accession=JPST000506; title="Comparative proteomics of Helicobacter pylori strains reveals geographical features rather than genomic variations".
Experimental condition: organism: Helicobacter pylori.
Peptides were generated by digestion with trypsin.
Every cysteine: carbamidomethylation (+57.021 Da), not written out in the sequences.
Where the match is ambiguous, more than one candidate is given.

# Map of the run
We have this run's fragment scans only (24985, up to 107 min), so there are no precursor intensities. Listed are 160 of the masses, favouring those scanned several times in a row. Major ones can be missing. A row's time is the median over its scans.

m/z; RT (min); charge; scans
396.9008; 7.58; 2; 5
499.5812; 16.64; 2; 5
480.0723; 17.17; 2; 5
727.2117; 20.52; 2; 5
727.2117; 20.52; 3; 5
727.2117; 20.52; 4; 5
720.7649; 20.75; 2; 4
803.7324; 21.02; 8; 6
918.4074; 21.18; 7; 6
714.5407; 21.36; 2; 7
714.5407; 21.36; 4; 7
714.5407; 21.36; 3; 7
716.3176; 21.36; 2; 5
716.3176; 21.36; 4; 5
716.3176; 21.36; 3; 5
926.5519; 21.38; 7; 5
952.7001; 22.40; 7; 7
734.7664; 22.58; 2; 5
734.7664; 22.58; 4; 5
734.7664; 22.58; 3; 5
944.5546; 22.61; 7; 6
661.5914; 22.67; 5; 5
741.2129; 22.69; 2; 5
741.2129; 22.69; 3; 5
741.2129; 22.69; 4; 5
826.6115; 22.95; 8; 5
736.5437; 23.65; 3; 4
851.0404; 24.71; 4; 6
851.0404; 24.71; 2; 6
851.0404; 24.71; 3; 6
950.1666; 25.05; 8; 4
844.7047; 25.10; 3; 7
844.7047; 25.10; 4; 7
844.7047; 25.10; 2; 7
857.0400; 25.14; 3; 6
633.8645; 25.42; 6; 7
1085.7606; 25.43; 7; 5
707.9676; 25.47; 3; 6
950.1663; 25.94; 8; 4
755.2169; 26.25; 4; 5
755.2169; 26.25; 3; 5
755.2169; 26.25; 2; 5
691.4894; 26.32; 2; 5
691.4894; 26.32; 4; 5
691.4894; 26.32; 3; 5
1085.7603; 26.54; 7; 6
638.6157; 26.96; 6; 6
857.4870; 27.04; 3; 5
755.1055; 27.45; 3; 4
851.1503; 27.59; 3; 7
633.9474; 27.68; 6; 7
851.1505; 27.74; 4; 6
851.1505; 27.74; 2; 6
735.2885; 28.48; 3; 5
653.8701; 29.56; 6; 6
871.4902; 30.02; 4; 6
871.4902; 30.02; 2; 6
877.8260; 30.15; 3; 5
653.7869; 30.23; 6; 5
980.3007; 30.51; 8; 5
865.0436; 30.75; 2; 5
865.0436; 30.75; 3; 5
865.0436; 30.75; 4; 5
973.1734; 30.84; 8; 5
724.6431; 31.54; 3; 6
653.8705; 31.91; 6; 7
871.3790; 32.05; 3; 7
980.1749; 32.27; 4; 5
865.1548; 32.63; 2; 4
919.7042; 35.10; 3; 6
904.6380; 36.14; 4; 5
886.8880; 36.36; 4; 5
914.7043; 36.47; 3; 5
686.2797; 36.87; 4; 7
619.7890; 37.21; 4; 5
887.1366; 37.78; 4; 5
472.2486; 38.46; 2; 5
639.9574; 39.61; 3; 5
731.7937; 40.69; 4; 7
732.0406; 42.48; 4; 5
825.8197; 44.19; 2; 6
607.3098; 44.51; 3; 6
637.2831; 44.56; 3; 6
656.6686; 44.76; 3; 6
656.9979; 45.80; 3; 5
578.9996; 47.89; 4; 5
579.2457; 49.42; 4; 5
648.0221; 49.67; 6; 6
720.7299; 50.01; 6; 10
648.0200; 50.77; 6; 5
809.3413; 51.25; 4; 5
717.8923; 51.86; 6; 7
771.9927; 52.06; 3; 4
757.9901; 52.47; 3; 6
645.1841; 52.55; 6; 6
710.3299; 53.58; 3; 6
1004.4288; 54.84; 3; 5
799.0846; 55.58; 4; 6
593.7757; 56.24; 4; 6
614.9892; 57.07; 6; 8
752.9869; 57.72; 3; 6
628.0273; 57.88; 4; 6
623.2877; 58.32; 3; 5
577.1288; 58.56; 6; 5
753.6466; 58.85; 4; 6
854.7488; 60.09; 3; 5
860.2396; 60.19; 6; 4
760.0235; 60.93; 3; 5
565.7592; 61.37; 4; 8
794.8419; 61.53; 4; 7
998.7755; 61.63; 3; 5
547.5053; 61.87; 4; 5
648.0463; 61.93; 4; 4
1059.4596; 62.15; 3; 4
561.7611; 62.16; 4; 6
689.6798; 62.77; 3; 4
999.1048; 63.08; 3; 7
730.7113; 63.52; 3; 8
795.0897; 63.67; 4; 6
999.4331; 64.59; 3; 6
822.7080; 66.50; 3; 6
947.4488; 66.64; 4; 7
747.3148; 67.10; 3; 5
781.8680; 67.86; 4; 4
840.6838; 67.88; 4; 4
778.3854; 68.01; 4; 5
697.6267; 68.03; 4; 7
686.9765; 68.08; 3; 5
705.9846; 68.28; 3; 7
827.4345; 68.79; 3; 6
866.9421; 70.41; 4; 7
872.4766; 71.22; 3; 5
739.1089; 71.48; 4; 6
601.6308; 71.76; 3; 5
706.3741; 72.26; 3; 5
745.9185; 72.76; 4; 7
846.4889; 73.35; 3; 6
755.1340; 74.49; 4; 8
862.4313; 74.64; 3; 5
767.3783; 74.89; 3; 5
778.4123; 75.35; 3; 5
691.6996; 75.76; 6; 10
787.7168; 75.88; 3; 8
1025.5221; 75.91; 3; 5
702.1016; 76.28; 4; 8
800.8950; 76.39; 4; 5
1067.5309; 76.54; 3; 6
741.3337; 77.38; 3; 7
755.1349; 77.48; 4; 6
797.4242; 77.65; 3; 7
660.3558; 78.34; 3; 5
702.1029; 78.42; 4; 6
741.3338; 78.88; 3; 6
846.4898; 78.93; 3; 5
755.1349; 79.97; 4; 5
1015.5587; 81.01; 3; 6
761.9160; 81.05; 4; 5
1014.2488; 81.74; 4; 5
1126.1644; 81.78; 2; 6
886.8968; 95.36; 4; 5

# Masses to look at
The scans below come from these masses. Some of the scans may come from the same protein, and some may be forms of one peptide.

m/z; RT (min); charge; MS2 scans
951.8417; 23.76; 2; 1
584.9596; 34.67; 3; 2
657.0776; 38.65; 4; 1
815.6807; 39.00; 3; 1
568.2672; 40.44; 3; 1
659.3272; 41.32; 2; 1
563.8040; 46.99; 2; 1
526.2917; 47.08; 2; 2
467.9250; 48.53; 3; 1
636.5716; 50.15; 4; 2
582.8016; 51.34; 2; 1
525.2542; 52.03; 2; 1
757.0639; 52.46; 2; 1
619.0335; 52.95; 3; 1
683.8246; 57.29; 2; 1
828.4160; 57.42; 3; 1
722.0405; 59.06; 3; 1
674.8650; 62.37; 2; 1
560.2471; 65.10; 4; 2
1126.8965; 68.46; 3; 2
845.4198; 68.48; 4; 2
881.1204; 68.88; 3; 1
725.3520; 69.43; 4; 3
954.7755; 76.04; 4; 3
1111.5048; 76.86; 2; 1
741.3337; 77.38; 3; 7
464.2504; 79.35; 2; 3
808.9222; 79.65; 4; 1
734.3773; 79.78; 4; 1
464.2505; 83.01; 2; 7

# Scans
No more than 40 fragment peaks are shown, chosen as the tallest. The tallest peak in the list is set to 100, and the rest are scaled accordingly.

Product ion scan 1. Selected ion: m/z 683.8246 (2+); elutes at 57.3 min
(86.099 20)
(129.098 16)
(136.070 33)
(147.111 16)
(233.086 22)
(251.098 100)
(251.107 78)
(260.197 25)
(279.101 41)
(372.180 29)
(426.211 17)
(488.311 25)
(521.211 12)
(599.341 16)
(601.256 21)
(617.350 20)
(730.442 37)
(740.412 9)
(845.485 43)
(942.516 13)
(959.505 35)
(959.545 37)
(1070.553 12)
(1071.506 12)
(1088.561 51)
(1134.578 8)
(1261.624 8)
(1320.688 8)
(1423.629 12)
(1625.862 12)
Proposed peptides:
  DYENDLEEVLK 99%
From: Deoxyribonuclease YcfH (ycfH, A0AAD1DDE2)
Annotation: 86.099: imm L/I; 147.111: y1; 251.107: a2; 260.197: y2; 279.101: b2; 372.180: int. LEE; 488.311: y4; 599.341: y5-H2O; 617.350: y5; 730.442: y6; 845.485: y7; 942.516: y8-NH3; 959.505: y8; 1070.553: y9-H2O; 1071.506: y9-NH3; 1088.561: y9

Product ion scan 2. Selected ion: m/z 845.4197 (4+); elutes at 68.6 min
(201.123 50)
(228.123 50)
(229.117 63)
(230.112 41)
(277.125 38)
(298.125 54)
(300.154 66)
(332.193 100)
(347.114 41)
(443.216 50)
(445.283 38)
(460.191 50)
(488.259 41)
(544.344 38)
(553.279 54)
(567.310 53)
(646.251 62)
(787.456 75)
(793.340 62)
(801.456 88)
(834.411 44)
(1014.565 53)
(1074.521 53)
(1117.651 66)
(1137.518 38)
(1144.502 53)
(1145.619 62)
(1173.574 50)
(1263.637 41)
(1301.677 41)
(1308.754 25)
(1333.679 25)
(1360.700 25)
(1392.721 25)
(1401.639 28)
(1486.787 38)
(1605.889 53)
Proposed peptides:
  GELCGEFPLAVWQTGSGTQTNMNLNEVIANK 90%
From: a variant or close relative of Fumarate hydratase class II (fumC, Q9ZJQ9)
Annotation: 201.123: int. EV-CO; 229.117: int. EV; 230.112: int. QT; 277.125: int. EF; 300.154: b3; 332.193: y3; 445.283: y4; 460.191: b4; 544.344: y5; 646.251: b6; 787.456: y7; 793.340: b7; 1014.565: y9; 1074.521: b10; 1145.619: y10; 1173.574: b11; 1360.700: y12

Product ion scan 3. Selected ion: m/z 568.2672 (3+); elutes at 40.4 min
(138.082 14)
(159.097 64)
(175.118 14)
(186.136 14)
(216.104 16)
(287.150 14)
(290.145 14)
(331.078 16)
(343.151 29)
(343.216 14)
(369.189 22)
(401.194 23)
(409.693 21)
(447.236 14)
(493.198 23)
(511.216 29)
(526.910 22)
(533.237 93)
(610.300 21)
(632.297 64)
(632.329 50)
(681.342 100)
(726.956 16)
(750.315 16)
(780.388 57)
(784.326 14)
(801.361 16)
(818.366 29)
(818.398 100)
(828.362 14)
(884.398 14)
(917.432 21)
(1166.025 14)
Proposed peptides:
  M[Oxidation]NAPDGIAVWVNEDR 90%
From: a variant or close relative of 4Fe-4S dicluster domain-containing protein (ECC12_01930, A0A438PWP9)
Annotation: 175.118: y1; 290.145: y2; 409.693: y6^2+; 533.237: y4; 632.297: y5; 801.361: y6-NH3; 818.366: y6; 917.432: y7

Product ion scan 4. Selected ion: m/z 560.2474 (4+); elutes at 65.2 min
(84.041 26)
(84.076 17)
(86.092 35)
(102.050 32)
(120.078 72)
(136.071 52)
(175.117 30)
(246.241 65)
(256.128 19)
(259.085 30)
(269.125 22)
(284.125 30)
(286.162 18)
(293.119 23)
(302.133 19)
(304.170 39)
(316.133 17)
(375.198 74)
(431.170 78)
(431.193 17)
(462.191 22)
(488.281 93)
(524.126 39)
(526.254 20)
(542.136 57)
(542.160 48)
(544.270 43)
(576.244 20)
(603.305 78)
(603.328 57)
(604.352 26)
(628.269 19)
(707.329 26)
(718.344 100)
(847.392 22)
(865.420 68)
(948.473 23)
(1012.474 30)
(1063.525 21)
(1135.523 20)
Proposed peptides:
  ATEEIYEGFADM[Oxidation]FDDLAER 99%
From: a variant or close relative of DNA protection during starvation protein (dps, P43313)
Annotation: 120.078: imm F; 175.117: y1; 284.125: b3-H2O; 286.162: y2-H2O; 293.119: int. YE; 302.133: b3; 304.170: y2; 375.198: y3; 431.170: b4; 488.281: y4; 526.254: b5-H2O; 544.270: b5; 603.305: y5; 707.329: b6; 718.344: y6; 847.392: y7-H2O; 865.420: y7; 1012.474: y8

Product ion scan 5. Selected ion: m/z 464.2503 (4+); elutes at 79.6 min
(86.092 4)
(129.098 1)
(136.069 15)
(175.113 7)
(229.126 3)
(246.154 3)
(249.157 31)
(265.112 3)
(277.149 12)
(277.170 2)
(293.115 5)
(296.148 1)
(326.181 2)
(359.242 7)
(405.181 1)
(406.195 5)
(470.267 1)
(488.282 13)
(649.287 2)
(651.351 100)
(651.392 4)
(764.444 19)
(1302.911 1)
Proposed peptides:
  LDIEYHNIFRKDYK 30%
  LDIEYHNLFRKDYK 30%
  another sequence or form 40%
I/L variants: identical fragment masses.
From: R3 (r3, Q3LR61), if the peptide is right
Annotation, assuming the first: 229.126: b2; 277.149: y4^2+; 293.115: int. EY; 406.195: int. IEY; 651.351: b10^2+

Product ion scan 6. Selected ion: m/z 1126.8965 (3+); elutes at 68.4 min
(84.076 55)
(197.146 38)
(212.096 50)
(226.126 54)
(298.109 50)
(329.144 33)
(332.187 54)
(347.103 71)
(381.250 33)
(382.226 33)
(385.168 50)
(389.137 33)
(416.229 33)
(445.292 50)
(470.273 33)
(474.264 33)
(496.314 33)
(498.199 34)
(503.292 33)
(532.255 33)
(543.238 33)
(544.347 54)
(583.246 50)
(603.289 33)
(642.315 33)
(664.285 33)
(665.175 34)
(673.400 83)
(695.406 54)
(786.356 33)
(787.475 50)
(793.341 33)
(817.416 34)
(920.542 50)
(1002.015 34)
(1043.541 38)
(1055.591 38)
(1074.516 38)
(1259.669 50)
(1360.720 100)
Same neutral mass as scan 2, in a different charge state and at about the same time. Recurring here: scan 2's b7, b10, y4, y5 and y12.
Proposed peptides:
  GELCGEFPLAVWQTGSGTQTNMNLNEVIANK 90%
From: a variant or close relative of Fumarate hydratase class II (fumC, Q9ZJQ9)
Annotation: 445.292: y4; 544.347: y5; 673.400: y6; 695.406: int. PLAVWQ; 793.341: b7; 1002.015: y19-NH3^2+; 1074.516: b10; 1259.669: y11; 1360.720: y12

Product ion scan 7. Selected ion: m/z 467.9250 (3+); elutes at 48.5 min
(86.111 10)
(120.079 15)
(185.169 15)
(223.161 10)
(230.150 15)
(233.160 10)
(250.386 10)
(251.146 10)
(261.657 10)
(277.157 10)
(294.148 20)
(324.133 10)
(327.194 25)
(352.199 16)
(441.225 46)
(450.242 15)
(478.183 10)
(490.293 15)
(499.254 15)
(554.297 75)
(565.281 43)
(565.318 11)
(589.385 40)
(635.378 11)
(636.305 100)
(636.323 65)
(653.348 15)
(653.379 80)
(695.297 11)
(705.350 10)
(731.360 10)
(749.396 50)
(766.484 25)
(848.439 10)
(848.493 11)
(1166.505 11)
Proposed peptides:
  HLQADAIVLFM[Oxidation]K 99%
From: DNA protection during starvation protein (dps, P43313)
Annotation: 120.079: imm F; 223.161: a2; 230.150: y2-CH4SO; 251.146: b2; 294.148: y2; 327.194: y5^2+; 441.225: y3; 450.242: b4; 554.297: y4; 565.281: b5; 636.305: b6; 636.323: y5-NH3; 653.379: y5; 731.360: b7-H2O; 749.396: b7; 766.484: y6; 848.439: b8

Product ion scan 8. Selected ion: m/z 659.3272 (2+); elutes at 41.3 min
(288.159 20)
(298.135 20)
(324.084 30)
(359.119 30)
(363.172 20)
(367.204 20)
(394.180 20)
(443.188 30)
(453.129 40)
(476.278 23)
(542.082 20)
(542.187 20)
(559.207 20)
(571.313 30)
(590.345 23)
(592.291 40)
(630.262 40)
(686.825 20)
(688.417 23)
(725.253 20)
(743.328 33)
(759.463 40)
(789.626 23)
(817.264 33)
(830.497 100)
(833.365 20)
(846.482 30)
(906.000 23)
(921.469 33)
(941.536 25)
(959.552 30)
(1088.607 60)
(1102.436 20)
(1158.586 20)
Proposed peptides:
  DNEEAALVLDTK 50%
  DNEEAAIVLDTK 50%
I/L variants: identical fragment masses.
From: a variant or close relative of Alanine--tRNA ligase (alaS, P56452)
Annotation, assuming the first: 359.119: b3; 476.278: y4; 542.187: b5-NH3; 559.207: b5; 630.262: b6; 688.417: y6; 743.328: b7; 759.463: y7; 830.497: y8; 941.536: y9-H2O; 959.552: y9; 1088.607: y10

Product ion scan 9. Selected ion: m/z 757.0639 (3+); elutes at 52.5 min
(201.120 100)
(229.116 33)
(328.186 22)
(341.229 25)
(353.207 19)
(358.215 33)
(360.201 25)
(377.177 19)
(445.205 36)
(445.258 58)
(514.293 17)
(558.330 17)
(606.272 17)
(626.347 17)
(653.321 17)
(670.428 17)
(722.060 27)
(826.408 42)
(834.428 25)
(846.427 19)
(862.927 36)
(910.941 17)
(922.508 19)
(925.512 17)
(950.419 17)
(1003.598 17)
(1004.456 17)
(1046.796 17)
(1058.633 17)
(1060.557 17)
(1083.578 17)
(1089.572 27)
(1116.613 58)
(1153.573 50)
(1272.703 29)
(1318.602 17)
Proposed peptides:
  DIVNIM[Oxidation]ASHGVPYVAQLSPNK 90%
From: Pyruvate ferredoxin oxidoreductase (DD776_06115, A0A0L0Q4W7)
Annotation: 201.120: a2; 229.116: b2; 328.186: b3; 358.215: y3; 445.258: y4; 558.330: y5; 1089.572: b11-CH4SO; 1116.613: y10; 1153.573: b11; 1272.703: y12

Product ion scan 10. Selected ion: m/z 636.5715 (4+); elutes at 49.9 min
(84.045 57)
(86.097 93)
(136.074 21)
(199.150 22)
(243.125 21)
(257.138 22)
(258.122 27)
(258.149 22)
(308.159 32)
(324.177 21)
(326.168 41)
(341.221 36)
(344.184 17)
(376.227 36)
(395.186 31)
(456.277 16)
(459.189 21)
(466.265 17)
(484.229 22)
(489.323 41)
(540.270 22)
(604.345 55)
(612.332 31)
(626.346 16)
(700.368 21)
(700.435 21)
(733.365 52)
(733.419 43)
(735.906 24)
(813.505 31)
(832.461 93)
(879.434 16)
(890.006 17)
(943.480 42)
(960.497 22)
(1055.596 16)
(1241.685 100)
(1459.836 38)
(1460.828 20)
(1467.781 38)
Proposed peptides: no reliable match

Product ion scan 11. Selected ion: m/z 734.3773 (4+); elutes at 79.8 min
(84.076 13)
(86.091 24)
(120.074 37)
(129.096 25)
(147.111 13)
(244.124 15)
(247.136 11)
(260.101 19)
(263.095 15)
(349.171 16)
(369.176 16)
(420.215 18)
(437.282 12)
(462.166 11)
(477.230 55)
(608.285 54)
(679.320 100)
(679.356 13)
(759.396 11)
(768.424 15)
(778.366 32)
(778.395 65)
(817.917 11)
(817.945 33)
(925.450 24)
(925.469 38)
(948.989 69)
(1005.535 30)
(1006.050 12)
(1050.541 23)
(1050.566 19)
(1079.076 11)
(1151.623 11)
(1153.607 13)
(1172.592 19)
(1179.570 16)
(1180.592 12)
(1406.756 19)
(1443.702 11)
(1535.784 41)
Proposed peptides:
  IDKPAAEPDRVVDEVFDLFVAMGASDK 90%
From: Large ribosomal subunit assembly factor BipA (bipA, O25225)
Annotation: 147.111: y1; 244.124: y2-H2O; 349.171: y3; 369.176: int. PAAE; 420.215: y4; 477.230: y5; 608.285: y6; 679.320: y7; 759.396: b14-H2O^2+; 768.424: b14^2+; 778.366: y8; 817.917: b15^2+; 925.450: y9; 948.989: b17^2+; 1005.535: b18^2+; 1006.050: b18^2+ 13C; 1079.076: b19^2+; 1153.607: y11; 1406.756: b13; 1535.784: b14

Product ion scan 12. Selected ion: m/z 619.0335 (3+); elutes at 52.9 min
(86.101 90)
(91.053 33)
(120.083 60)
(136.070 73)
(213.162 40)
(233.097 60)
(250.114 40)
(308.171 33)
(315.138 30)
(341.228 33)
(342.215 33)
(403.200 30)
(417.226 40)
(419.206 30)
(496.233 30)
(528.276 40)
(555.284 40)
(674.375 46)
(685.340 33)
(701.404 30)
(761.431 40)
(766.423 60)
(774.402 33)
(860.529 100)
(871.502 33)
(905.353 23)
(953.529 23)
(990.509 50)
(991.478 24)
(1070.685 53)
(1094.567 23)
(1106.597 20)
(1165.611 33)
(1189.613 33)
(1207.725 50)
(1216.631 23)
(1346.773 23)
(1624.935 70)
Proposed peptides:
  IVQLGHHPLVTLSEAIK 60%
  IVQLGHHPLVTLSEALK 35%
I/L variants: identical fragment masses.
From: DNA protection during starvation protein (dps, P43313)
Annotation, assuming the first: 86.101: a1; 213.162: b2; 308.171: int. LGH; 341.228: b3; 701.404: y13^2+; 761.431: y7; 860.529: y8; 871.502: y16^2+; 1070.685: y10; 1207.725: y11; 1624.935: y15-H2O

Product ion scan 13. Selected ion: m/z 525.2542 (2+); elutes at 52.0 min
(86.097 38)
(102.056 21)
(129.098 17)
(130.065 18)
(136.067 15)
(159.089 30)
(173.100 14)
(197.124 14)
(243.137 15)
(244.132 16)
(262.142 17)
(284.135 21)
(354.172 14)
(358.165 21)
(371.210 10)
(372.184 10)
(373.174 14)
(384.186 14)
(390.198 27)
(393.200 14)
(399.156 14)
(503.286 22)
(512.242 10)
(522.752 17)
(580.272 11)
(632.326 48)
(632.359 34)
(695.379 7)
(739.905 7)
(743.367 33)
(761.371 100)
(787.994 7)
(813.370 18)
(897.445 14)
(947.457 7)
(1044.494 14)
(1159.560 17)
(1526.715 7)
Proposed peptides:
  KCEELENK 99%
From: Demethylmenaquinone methyltransferase (ubiE, A0A377RRF8)
Annotation: 86.097: imm L/I; 102.056: imm E; 243.137: y4-H2O^2+; 244.132: y2-NH3; 372.184: y3-H2O; 373.174: y3-NH3; 390.198: y3; 503.286: y4; 632.326: y5; 743.367: y6-H2O; 761.371: y6

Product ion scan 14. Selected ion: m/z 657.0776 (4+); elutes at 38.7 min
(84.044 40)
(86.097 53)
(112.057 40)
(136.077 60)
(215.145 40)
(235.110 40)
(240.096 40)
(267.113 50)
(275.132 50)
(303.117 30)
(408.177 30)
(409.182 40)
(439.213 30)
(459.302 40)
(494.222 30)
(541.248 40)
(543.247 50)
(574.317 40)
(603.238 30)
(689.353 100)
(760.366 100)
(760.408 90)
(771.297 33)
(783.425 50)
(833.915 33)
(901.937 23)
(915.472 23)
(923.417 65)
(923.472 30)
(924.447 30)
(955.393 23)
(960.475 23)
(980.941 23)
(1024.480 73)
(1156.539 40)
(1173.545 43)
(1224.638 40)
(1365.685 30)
Proposed peptides:
  ELSNTAEKEGDKVTVTYADDQLAK 90%
From: DNA protection during starvation protein (dps, P43313)
Annotation: 84.044: imm E-H2O; 86.097: imm L/I; 136.077: imm Y; 215.145: a2; 235.110: int. YA; 459.302: y4; 574.317: y5; 689.353: y6; 760.366: y7; 923.472: y8; 924.447: b17-H2O^2+; 960.475: b18-NH3^2+; 1024.480: y9; 1156.539: b11-H2O; 1224.638: y11

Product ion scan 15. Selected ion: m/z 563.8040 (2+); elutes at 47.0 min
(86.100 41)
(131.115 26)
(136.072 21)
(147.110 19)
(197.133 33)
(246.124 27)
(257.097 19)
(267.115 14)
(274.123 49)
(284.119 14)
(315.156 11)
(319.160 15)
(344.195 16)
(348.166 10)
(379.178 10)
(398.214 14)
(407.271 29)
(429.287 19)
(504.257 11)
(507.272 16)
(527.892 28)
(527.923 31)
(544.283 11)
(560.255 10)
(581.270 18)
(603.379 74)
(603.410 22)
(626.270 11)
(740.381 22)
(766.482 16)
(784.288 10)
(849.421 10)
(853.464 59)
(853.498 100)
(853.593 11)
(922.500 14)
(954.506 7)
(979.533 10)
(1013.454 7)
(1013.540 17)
Proposed peptides:
  LCSYPVFIK 99%
From: Aspartate ammonia-lyase (aspA, P56149)
Annotation: 86.100: imm L/I; 147.110: y1; 246.124: a2; 274.123: b2; 348.166: int. SYP; 407.271: y3; 507.272: y8^2+; 603.379: y5; 766.482: y6; 849.421: b7-H2O; 853.498: y7; 1013.540: y8

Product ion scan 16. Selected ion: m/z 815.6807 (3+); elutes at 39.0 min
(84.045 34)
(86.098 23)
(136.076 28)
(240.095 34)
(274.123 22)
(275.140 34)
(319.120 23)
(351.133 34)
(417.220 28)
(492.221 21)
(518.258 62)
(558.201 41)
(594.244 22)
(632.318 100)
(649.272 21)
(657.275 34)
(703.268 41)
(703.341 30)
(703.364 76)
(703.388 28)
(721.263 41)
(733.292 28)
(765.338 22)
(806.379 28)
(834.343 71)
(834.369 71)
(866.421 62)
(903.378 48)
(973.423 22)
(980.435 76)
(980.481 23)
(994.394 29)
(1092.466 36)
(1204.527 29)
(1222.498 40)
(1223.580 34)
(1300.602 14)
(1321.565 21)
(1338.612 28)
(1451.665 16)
Proposed peptides:
  GHDM[Oxidation]TYICLDNENYANTGGQR 98%
From: Pyruvate ferredoxin oxidoreductase (DD776_06115, A0A0L0Q4W7)
Annotation: 84.045: imm E-H2O; 86.098: imm L/I; 136.076: imm Y; 274.123: int. IC; 417.220: y4; 518.258: y5; 558.201: b5; 632.318: y6; 657.275: b6-CH4SO; 703.268: b6-H2O; 703.341: y7; 721.263: b6; 733.292: b12^2+; 806.379: y14^2+; 834.343: b7; 866.421: y8; 980.435: y9; 994.394: b8; 1092.466: y10-NH3; 1204.527: b10-H2O; 1222.498: b10; 1223.580: y11; 1321.565: y12-NH3; 1338.612: y12; 1451.665: y13

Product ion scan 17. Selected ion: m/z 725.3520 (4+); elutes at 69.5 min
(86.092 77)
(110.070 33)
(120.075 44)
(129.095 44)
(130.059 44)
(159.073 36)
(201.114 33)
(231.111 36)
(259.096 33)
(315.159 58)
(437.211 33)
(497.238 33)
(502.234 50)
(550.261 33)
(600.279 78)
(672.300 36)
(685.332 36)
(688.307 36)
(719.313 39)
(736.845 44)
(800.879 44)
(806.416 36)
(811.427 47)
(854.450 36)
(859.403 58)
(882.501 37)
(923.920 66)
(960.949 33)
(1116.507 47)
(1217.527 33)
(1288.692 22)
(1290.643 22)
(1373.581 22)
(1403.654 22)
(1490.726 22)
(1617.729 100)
Proposed peptides:
  RCESFHEGLTWSQVEIQFESMIKG 90%
From: Polyisoprenoid-binding protein (F7218_01010, A0A0L0QDQ7)
Annotation: 110.070: imm H; 159.073: b2^2+; 550.261: b9-NH3^2+; 600.279: b10-H2O^2+; 736.845: b12-H2O^2+; 800.879: b13-H2O^2+; 811.427: y7; 859.403: b14^2+; 923.920: b15^2+; 1116.507: b9; 1217.527: b10; 1403.654: b11; 1490.726: b12

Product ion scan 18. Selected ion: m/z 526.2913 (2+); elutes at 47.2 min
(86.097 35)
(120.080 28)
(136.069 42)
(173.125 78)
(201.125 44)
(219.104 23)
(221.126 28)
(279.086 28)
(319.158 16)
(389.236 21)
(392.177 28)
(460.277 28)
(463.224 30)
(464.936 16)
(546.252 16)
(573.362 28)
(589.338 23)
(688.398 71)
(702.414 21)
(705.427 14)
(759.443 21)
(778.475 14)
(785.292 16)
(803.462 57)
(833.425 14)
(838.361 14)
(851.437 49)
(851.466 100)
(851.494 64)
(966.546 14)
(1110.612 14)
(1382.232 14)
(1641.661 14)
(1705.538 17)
Proposed peptides:
  SIYDIALEK 99%
From: Aspartate ammonia-lyase (aspA, P56149)
Annotation: 86.097: imm L/I; 173.125: a2; 201.125: b2; 389.236: y3; 392.177: int. IYD; 460.277: y4; 463.224: int. YDIA; 573.362: y5; 688.398: y6; 833.425: y7-H2O; 851.437: y7

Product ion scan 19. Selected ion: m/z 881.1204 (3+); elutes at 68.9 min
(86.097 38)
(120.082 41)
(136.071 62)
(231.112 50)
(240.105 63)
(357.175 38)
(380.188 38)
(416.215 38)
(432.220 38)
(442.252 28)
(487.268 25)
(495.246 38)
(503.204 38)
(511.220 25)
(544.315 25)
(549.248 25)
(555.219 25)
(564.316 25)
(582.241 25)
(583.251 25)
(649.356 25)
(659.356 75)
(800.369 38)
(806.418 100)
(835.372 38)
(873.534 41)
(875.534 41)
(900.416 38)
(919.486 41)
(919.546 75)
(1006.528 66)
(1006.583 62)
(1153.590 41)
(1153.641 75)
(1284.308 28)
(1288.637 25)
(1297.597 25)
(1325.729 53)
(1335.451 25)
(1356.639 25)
Proposed peptides:
  KNGALISMENGEATAFSLFNIQER as its M+1 isotope 45%
  KN[Deamidated]GALISMENGEATAFSLFNIQER 25%
  KNGALISMEN[Deamidated]GEATAFSLFNIQER 20%
A deamidated peptide is hard to tell from a heavier isotope of the unmodified one.
From: Large ribosomal subunit assembly factor BipA (bipA, O25225)
Annotation, assuming the first: 86.097: imm L/I; 120.082: imm F; 432.220: y3; 495.246: y8-NH3^2+; 659.356: y5; 806.418: y6; 919.486: y7; 1006.528: y8; 1153.590: y9; 1297.597: b13-H2O; 1325.729: y11

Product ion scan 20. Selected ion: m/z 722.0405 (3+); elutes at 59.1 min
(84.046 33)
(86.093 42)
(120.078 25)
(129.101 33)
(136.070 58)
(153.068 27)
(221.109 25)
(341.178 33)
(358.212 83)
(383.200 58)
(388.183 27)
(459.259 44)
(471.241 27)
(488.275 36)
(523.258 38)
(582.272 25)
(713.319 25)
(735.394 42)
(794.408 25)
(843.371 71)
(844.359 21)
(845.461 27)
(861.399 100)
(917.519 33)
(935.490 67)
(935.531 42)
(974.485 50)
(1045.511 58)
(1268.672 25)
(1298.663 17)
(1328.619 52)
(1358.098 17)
Proposed peptides:
  QIQGM[Oxidation]SAELAIASLEFTPNK 90%
From: a variant or close relative of Large ribosomal subunit protein uL22 (rplV, P56047)
Annotation: 84.046: imm E-H2O; 129.101: y1-H2O; 341.178: y3-NH3; 358.212: y3; 459.259: y4; 735.394: y6; 843.371: b8-H2O; 844.359: b8-NH3; 861.399: b8; 917.519: y8-H2O; 935.490: y8; 974.485: b9; 1045.511: b10; 1298.663: b13-H2O

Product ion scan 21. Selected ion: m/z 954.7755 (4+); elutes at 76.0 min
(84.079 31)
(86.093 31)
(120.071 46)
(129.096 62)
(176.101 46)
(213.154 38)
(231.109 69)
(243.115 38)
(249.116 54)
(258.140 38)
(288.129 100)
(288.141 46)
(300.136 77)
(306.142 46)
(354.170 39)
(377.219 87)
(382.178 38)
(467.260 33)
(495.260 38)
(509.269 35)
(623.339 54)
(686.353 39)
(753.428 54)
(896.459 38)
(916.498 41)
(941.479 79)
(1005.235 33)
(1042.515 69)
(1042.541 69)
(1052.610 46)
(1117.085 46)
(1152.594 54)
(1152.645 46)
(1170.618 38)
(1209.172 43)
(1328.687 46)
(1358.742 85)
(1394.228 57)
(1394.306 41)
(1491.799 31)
Proposed peptides:
  FTGVGGQGVLLAGEILAEAKIVSGGYGTKTSTYTSQVR 90%
From: 2-oxoacid:acceptor oxidoreductase family protein (oorC, A0A0J8K0E3)
Annotation: 84.079: imm K-NH3; 86.093: imm L/I; 231.109: b2-H2O; 243.115: int. GGQ; 249.116: b2; 288.129: b3-H2O; 300.136: int. GGQG; 306.142: b3; 686.353: b8-H2O; 896.459: y17^2+; 916.498: b10; 941.479: y8; 1005.235: y29^3+; 1042.515: y9; 1117.085: y21^2+; 1152.594: y22^2+; 1170.618: y10; 1209.172: y23^2+; 1328.687: y12; 1358.742: y26^2+; 1394.228: y27^2+; 1491.799: y13

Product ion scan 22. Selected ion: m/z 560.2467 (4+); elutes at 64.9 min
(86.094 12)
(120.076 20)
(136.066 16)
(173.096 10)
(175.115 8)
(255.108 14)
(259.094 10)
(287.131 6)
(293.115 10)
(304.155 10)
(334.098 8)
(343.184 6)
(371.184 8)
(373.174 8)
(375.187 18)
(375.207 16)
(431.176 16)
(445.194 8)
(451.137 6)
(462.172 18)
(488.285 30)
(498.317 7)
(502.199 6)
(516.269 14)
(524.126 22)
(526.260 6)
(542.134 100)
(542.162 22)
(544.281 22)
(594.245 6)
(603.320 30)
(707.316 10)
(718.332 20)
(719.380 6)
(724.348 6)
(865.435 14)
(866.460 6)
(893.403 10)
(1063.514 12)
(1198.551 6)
The same precursor as scan 4 and at about the same time. The peaks in common include scan 4's b5, b6, y1, y3, y4, y5, y6 and y7.
Proposed peptides:
  ATEEIYEGFADM[Oxidation]FDDLAER 99%
From: a variant or close relative of DNA protection during starvation protein (dps, P43313)
Annotation: 86.094: imm L/I; 173.096: b2; 175.115: y1; 287.131: y2-NH3; 304.155: y2; 375.207: y3; 431.176: b4; 488.285: y4; 516.269: a5; 526.260: b5-H2O; 544.281: b5; 603.320: y5; 707.316: b6; 718.332: y6; 865.435: y7; 893.403: b8; 1198.551: y10

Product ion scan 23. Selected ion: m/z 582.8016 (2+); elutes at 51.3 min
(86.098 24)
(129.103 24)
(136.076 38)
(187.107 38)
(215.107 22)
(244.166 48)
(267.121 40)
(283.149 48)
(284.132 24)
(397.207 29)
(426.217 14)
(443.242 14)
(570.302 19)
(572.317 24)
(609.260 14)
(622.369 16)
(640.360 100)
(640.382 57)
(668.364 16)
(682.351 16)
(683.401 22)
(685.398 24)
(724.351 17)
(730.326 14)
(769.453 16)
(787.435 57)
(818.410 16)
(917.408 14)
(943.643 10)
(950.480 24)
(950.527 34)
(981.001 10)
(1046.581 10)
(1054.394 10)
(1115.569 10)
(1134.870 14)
Proposed peptides:
  DVYFPADLPK 90%
From: a variant or close relative of Catalase-related peroxidase (B0X64_05975, A0A4Y4XK06)
Annotation: 86.098: imm L/I; 129.103: y1-H2O; 136.076: imm Y; 187.107: a2; 215.107: b2; 244.166: y2; 397.207: int. PADL; 622.369: y6-H2O; 640.360: y6; 769.453: y7-H2O; 787.435: y7; 950.480: y8

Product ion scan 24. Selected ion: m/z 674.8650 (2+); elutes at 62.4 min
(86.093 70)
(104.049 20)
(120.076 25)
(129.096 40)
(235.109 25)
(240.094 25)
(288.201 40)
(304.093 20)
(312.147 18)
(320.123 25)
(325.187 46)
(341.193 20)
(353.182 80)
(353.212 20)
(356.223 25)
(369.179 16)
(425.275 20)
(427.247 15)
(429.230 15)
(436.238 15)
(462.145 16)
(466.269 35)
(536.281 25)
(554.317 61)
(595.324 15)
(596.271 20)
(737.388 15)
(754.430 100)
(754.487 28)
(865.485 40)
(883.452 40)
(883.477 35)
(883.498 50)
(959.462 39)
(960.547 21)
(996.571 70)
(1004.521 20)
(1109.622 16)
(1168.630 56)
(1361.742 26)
Proposed peptides:
  [Gln->pyro-Glu]-QQILESLEHLR 99%
From: Fumarate hydratase class II (fumC, Q9ZJQ9)
Annotation: 240.094: b2; 288.201: y2; 325.187: a3; 353.182: b3; 356.223: int. ILE; 425.275: y3; 466.269: b4; 536.281: y4-H2O; 554.317: y4; 595.324: b5; 737.388: y6-NH3; 754.430: y6; 865.485: y7-H2O; 883.452: y7; 996.571: y8; 1109.622: y9

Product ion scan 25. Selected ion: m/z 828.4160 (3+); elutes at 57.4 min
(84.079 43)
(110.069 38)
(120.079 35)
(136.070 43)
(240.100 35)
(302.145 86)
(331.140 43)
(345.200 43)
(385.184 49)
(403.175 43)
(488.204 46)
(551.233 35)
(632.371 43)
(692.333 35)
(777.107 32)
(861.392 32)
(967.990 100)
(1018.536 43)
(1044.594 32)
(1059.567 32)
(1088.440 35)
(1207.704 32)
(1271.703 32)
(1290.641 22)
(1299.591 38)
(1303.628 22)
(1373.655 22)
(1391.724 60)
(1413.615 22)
Proposed peptides:
  FNSVTPGFIETDMNANLKDELK 90%
From: 3-oxoacyl-[acyl-carrier-protein] reductase (fabG, A0A7K1P154)
Annotation: 120.079: imm F; 331.140: b3-H2O; 632.371: y5; 967.990: y17^2+; 1018.536: y18^2+; 1044.594: y9; 1059.567: y19-NH3^2+; 1290.641: y11; 1373.655: y12-H2O; 1391.724: y12

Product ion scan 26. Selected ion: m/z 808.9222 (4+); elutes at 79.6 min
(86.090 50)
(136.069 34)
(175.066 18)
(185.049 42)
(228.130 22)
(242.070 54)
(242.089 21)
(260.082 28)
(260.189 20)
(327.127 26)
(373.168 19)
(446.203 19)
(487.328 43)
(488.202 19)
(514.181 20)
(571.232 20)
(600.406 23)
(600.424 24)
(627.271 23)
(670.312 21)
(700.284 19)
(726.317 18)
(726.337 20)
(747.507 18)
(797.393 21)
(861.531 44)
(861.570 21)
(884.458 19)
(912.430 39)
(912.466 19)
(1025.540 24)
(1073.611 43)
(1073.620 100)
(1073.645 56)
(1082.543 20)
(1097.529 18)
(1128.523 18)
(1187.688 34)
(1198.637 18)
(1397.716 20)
Proposed peptides:
  DSGLDTVSVTDCHIVLGYLNPDNFLGGLIK 90%
From: Hydantoinase/oxoprolinase family protein (RGC53_06750, A0AAW8XF78)
Annotation: 175.066: a2; 185.049: b2-H2O; 242.070: b3-H2O; 260.082: b3; 260.189: y2; 327.127: int. NPD; 373.168: b4; 487.328: y5; 488.202: b5; 514.181: int. TDCH; 571.232: b6-H2O; 600.406: y6; 670.312: b7-H2O; 747.507: y7; 861.531: y8; 1073.611: y10; 1187.688: y11

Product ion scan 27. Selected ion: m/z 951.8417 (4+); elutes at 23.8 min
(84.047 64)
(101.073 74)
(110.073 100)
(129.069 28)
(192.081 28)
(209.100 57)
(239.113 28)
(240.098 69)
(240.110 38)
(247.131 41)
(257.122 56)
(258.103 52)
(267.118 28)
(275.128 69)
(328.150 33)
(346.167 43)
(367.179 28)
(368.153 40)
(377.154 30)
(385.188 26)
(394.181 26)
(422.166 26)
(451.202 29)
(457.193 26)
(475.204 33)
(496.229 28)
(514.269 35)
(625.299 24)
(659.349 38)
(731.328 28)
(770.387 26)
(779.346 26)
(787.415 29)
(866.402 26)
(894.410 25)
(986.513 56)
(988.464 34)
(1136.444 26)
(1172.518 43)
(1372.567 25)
Proposed peptides: no reliable match

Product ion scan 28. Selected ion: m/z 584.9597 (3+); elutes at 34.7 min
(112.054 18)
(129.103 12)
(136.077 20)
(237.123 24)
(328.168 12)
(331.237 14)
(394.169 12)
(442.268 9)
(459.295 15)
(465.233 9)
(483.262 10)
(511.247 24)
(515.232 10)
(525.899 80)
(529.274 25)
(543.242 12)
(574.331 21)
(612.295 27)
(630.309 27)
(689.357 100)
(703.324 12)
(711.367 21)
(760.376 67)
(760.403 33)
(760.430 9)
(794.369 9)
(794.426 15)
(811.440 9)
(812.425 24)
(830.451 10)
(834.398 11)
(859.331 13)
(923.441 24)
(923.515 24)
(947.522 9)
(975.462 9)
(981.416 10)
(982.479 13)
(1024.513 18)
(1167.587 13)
Relative to scan 14, this peptide measures about 872.42 Da lighter. Recurring here: scan 14's y4, y5, y6 and y7.
Proposed peptides:
  EGDKVTVTYADDQLAK 99%
From: DNA protection during starvation protein (dps, P43313)
Annotation: 129.103: y1-H2O; 136.077: imm Y; 331.237: y3; 442.268: y4-NH3; 459.295: y4; 465.233: int. TVTY; 511.247: b5-H2O; 529.274: b5; 574.331: y5; 612.295: b6-H2O; 630.309: b6; 689.357: y6; 703.324: b13-NH3^2+; 711.367: b7-H2O; 760.376: y7; 812.425: y15^2+; 830.451: b8; 923.441: y8; 975.462: b9-H2O; 1024.513: y9

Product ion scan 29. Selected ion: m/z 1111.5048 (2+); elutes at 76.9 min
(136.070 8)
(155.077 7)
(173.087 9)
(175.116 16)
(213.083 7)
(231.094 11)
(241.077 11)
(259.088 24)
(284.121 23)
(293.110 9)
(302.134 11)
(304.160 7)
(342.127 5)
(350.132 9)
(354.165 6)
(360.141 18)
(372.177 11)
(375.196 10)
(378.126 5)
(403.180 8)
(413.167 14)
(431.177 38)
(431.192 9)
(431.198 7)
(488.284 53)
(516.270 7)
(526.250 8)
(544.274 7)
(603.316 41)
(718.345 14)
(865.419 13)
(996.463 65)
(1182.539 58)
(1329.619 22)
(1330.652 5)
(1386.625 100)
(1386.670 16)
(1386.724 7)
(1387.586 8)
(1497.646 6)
Compared with scan 22, this peptide measures about 15.96 Da lighter. The peaks in common include scan 22's b4, b5, y1, y2, y4, y5, y6 and y7.
Proposed peptides:
  ATEEIYEGFADMFDDLAER 99%
From: a variant or close relative of DNA protection during starvation protein (dps, P43313)
Annotation: 155.077: b2-H2O; 173.087: b2; 175.116: y1; 284.121: b3-H2O; 302.134: b3; 304.160: y2; 350.132: int. YEG; 354.165: int. EEI-H2O; 360.141: int. TEE; 372.177: int. EEI; 375.196: y3; 403.180: a4; 413.167: b4-H2O; 431.177: b4; 488.284: y4; 516.270: a5; 526.250: b5-H2O; 544.274: b5; 603.316: y5; 718.345: y6; 865.419: y7; 996.463: y8; 1182.539: y10; 1329.619: y11; 1386.625: y12; 1497.646: y13-H2O

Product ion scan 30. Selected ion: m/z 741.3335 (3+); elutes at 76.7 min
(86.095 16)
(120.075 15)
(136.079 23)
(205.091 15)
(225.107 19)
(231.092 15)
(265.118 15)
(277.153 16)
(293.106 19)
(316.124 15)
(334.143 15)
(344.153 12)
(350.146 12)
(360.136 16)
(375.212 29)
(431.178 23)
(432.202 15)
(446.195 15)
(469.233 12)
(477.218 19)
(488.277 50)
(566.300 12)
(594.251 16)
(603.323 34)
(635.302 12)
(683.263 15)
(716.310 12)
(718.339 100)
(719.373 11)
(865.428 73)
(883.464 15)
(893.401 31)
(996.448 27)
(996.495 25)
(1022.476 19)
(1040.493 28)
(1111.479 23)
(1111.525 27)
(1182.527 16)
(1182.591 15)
The same neutral mass as scan 29, in a different charge state and at about the same time. Shared peaks include that scan's b4, y4, y5, y6, y7, y8 and y10.
Proposed peptides:
  ATEEIYEGFADMFDDLAER 99%
From: a variant or close relative of DNA protection during starvation protein (dps, P43313)
Annotation: 86.095: imm L/I; 136.079: imm Y; 334.143: int. EGF; 344.153: int. DDL; 375.212: y3; 431.178: b4; 488.277: y4; 603.323: y5; 718.339: y6; 865.428: y7; 893.401: b8; 996.448: y8; 1022.476: b9-H2O; 1040.493: b9; 1111.479: b10; 1182.527: y10

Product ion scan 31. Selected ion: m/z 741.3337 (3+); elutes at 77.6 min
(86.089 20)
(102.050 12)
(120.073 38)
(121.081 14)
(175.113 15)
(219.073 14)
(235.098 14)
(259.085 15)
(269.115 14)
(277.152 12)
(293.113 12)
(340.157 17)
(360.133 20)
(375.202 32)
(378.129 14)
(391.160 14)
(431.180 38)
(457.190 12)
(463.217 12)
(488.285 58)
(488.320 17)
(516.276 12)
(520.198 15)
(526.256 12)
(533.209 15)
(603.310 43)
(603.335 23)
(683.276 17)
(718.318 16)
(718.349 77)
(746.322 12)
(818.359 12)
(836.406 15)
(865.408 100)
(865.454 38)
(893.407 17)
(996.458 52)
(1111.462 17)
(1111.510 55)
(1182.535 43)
Same precursor as scan 30. Recurring here: that scan's b8, y3, y4, y5, y6, y7, y8 and y10.
Proposed peptides:
  ATEEIYEGFADMFDDLAER 99%
From: a variant or close relative of DNA protection during starvation protein (dps, P43313)
Annotation: 175.113: y1; 277.152: int. IY; 293.113: int. YE; 375.202: y3; 378.129: int. FDD; 391.160: int. GFAD; 431.180: b4; 463.217: int. IYEG; 488.285: y4; 526.256: b5-H2O; 603.310: y5; 718.349: y6; 818.359: b7-H2O; 836.406: b7; 865.408: y7; 893.407: b8; 996.458: y8; 1111.462: y9; 1111.510: b10; 1182.535: y10

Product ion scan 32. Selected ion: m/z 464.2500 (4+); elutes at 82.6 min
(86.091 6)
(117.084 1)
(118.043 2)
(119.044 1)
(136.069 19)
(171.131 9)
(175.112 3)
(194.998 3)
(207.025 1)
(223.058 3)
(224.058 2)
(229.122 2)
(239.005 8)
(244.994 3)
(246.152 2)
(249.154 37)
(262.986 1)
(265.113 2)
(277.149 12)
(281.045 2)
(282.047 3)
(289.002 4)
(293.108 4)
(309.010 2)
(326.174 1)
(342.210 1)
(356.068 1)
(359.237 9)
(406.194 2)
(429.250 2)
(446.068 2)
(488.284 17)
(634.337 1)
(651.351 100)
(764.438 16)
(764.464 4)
Proposed peptides:
  LDIEYHNIFRKDYK 30%
  LDIEYHNLFRKDYK 30%
  another sequence or form 40%
I/L variants: identical fragment masses.
From: R3 (r3, Q3LR61), if the peptide is right
Annotation, assuming the first: 229.122: b2; 277.149: y4^2+; 342.210: b3; 406.194: int. IEY; 651.351: b10^2+

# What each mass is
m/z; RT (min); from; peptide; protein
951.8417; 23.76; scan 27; unknown; -
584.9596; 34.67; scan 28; EGDKVTVTYADDQLAK; dps
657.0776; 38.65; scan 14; ELSNTAEKEGDKVTVTYADDQLAK; dps
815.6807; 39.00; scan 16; GHDM[Oxidation]TYICLDNENYANTGGQR; Pyruvate ferredoxin oxidoreductase (A0A0L0Q4W7)
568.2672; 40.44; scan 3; M[Oxidation]NAPDGIAVWVNEDR; a variant or close relative of 4Fe-4S dicluster domain-containing protein (A0A438PWP9)
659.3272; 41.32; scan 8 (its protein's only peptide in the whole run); DNEEAALVLDTK (I or L uncertain); a variant or close relative of alaS (rests on one peptide)
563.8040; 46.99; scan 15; LCSYPVFIK; aspA
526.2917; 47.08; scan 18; SIYDIALEK; aspA
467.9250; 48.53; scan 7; HLQADAIVLFM[Oxidation]K; dps
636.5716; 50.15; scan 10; unknown; -
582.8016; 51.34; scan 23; DVYFPADLPK; a variant or close relative of Catalase-related peroxidase (A0A4Y4XK06)
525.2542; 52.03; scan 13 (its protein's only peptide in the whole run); KCEELENK; ubiE (rests on one peptide)
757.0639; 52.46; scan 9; DIVNIM[Oxidation]ASHGVPYVAQLSPNK; Pyruvate ferredoxin oxidoreductase (A0A0L0Q4W7)
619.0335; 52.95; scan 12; IVQLGHHPLVTLSEAIK (I or L uncertain); dps
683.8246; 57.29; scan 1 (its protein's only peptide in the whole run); DYENDLEEVLK; ycfH (rests on one peptide)
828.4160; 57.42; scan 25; FNSVTPGFIETDMNANLKDELK; fabG
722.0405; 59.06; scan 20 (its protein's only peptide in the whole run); QIQGM[Oxidation]SAELAIASLEFTPNK; a variant or close relative of rplV (rests on one peptide)
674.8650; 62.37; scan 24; [Gln->pyro-Glu]-QQILESLEHLR; fumC
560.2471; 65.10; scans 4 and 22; ATEEIYEGFADM[Oxidation]FDDLAER; a variant or close relative of dps
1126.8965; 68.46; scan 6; GELCGEFPLAVWQTGSGTQTNMNLNEVIANK; a variant or close relative of fumC
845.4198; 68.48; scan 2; GELCGEFPLAVWQTGSGTQTNMNLNEVIANK; a variant or close relative of fumC
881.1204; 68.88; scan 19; KNGALISMENGEATAFSLFNIQER as its M+1 isotope (uncertain); bipA
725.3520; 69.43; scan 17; RCESFHEGLTWSQVEIQFESMIKG; Polyisoprenoid-binding protein (A0A0L0QDQ7)
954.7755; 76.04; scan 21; FTGVGGQGVLLAGEILAEAKIVSGGYGTKTSTYTSQVR; oorC
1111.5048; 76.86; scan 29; ATEEIYEGFADMFDDLAER; a variant or close relative of dps
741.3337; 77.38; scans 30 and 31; ATEEIYEGFADMFDDLAER; a variant or close relative of dps
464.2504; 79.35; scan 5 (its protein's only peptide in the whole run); LDIEYHNIFRKDYK (only a guess); R3 (Q3LR61), if the peptide is right (rests on one peptide)
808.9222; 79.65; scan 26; DSGLDTVSVTDCHIVLGYLNPDNFLGGLIK; Hydantoinase/oxoprolinase family protein (A0AAW8XF78)
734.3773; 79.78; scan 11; IDKPAAEPDRVVDEVFDLFVAMGASDK; bipA
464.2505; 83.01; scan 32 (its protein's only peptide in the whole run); LDIEYHNIFRKDYK (only a guess); R3 (Q3LR61), if the peptide is right (rests on one peptide)

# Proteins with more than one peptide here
- Scans 2, 6 and 24: 2 peptides of Fumarate hydratase class II (fumC, Q9ZJQ9) or of its close relatives.
- Scans 4, 7, 12, 14, 22, 28, 29, 30 and 31: 5 peptides of DNA protection during starvation protein (dps, P43313) or of its close relatives.
- Scans 9 and 16: 2 peptides of Pyruvate ferredoxin oxidoreductase (DD776_06115, A0A0L0Q4W7). These scans cover residues 129-149 and 177-197 of its 314 residues.
- Scans 11 and 19: 2 peptides of Large ribosomal subunit assembly factor BipA (bipA, O25225). These scans cover residues 129-155 and 481-504 of its 599 residues.
- Scans 15 and 18: 2 peptides of Aspartate ammonia-lyase (aspA, P56149). These scans cover residues 37-45 and 432-440 of its 468 residues.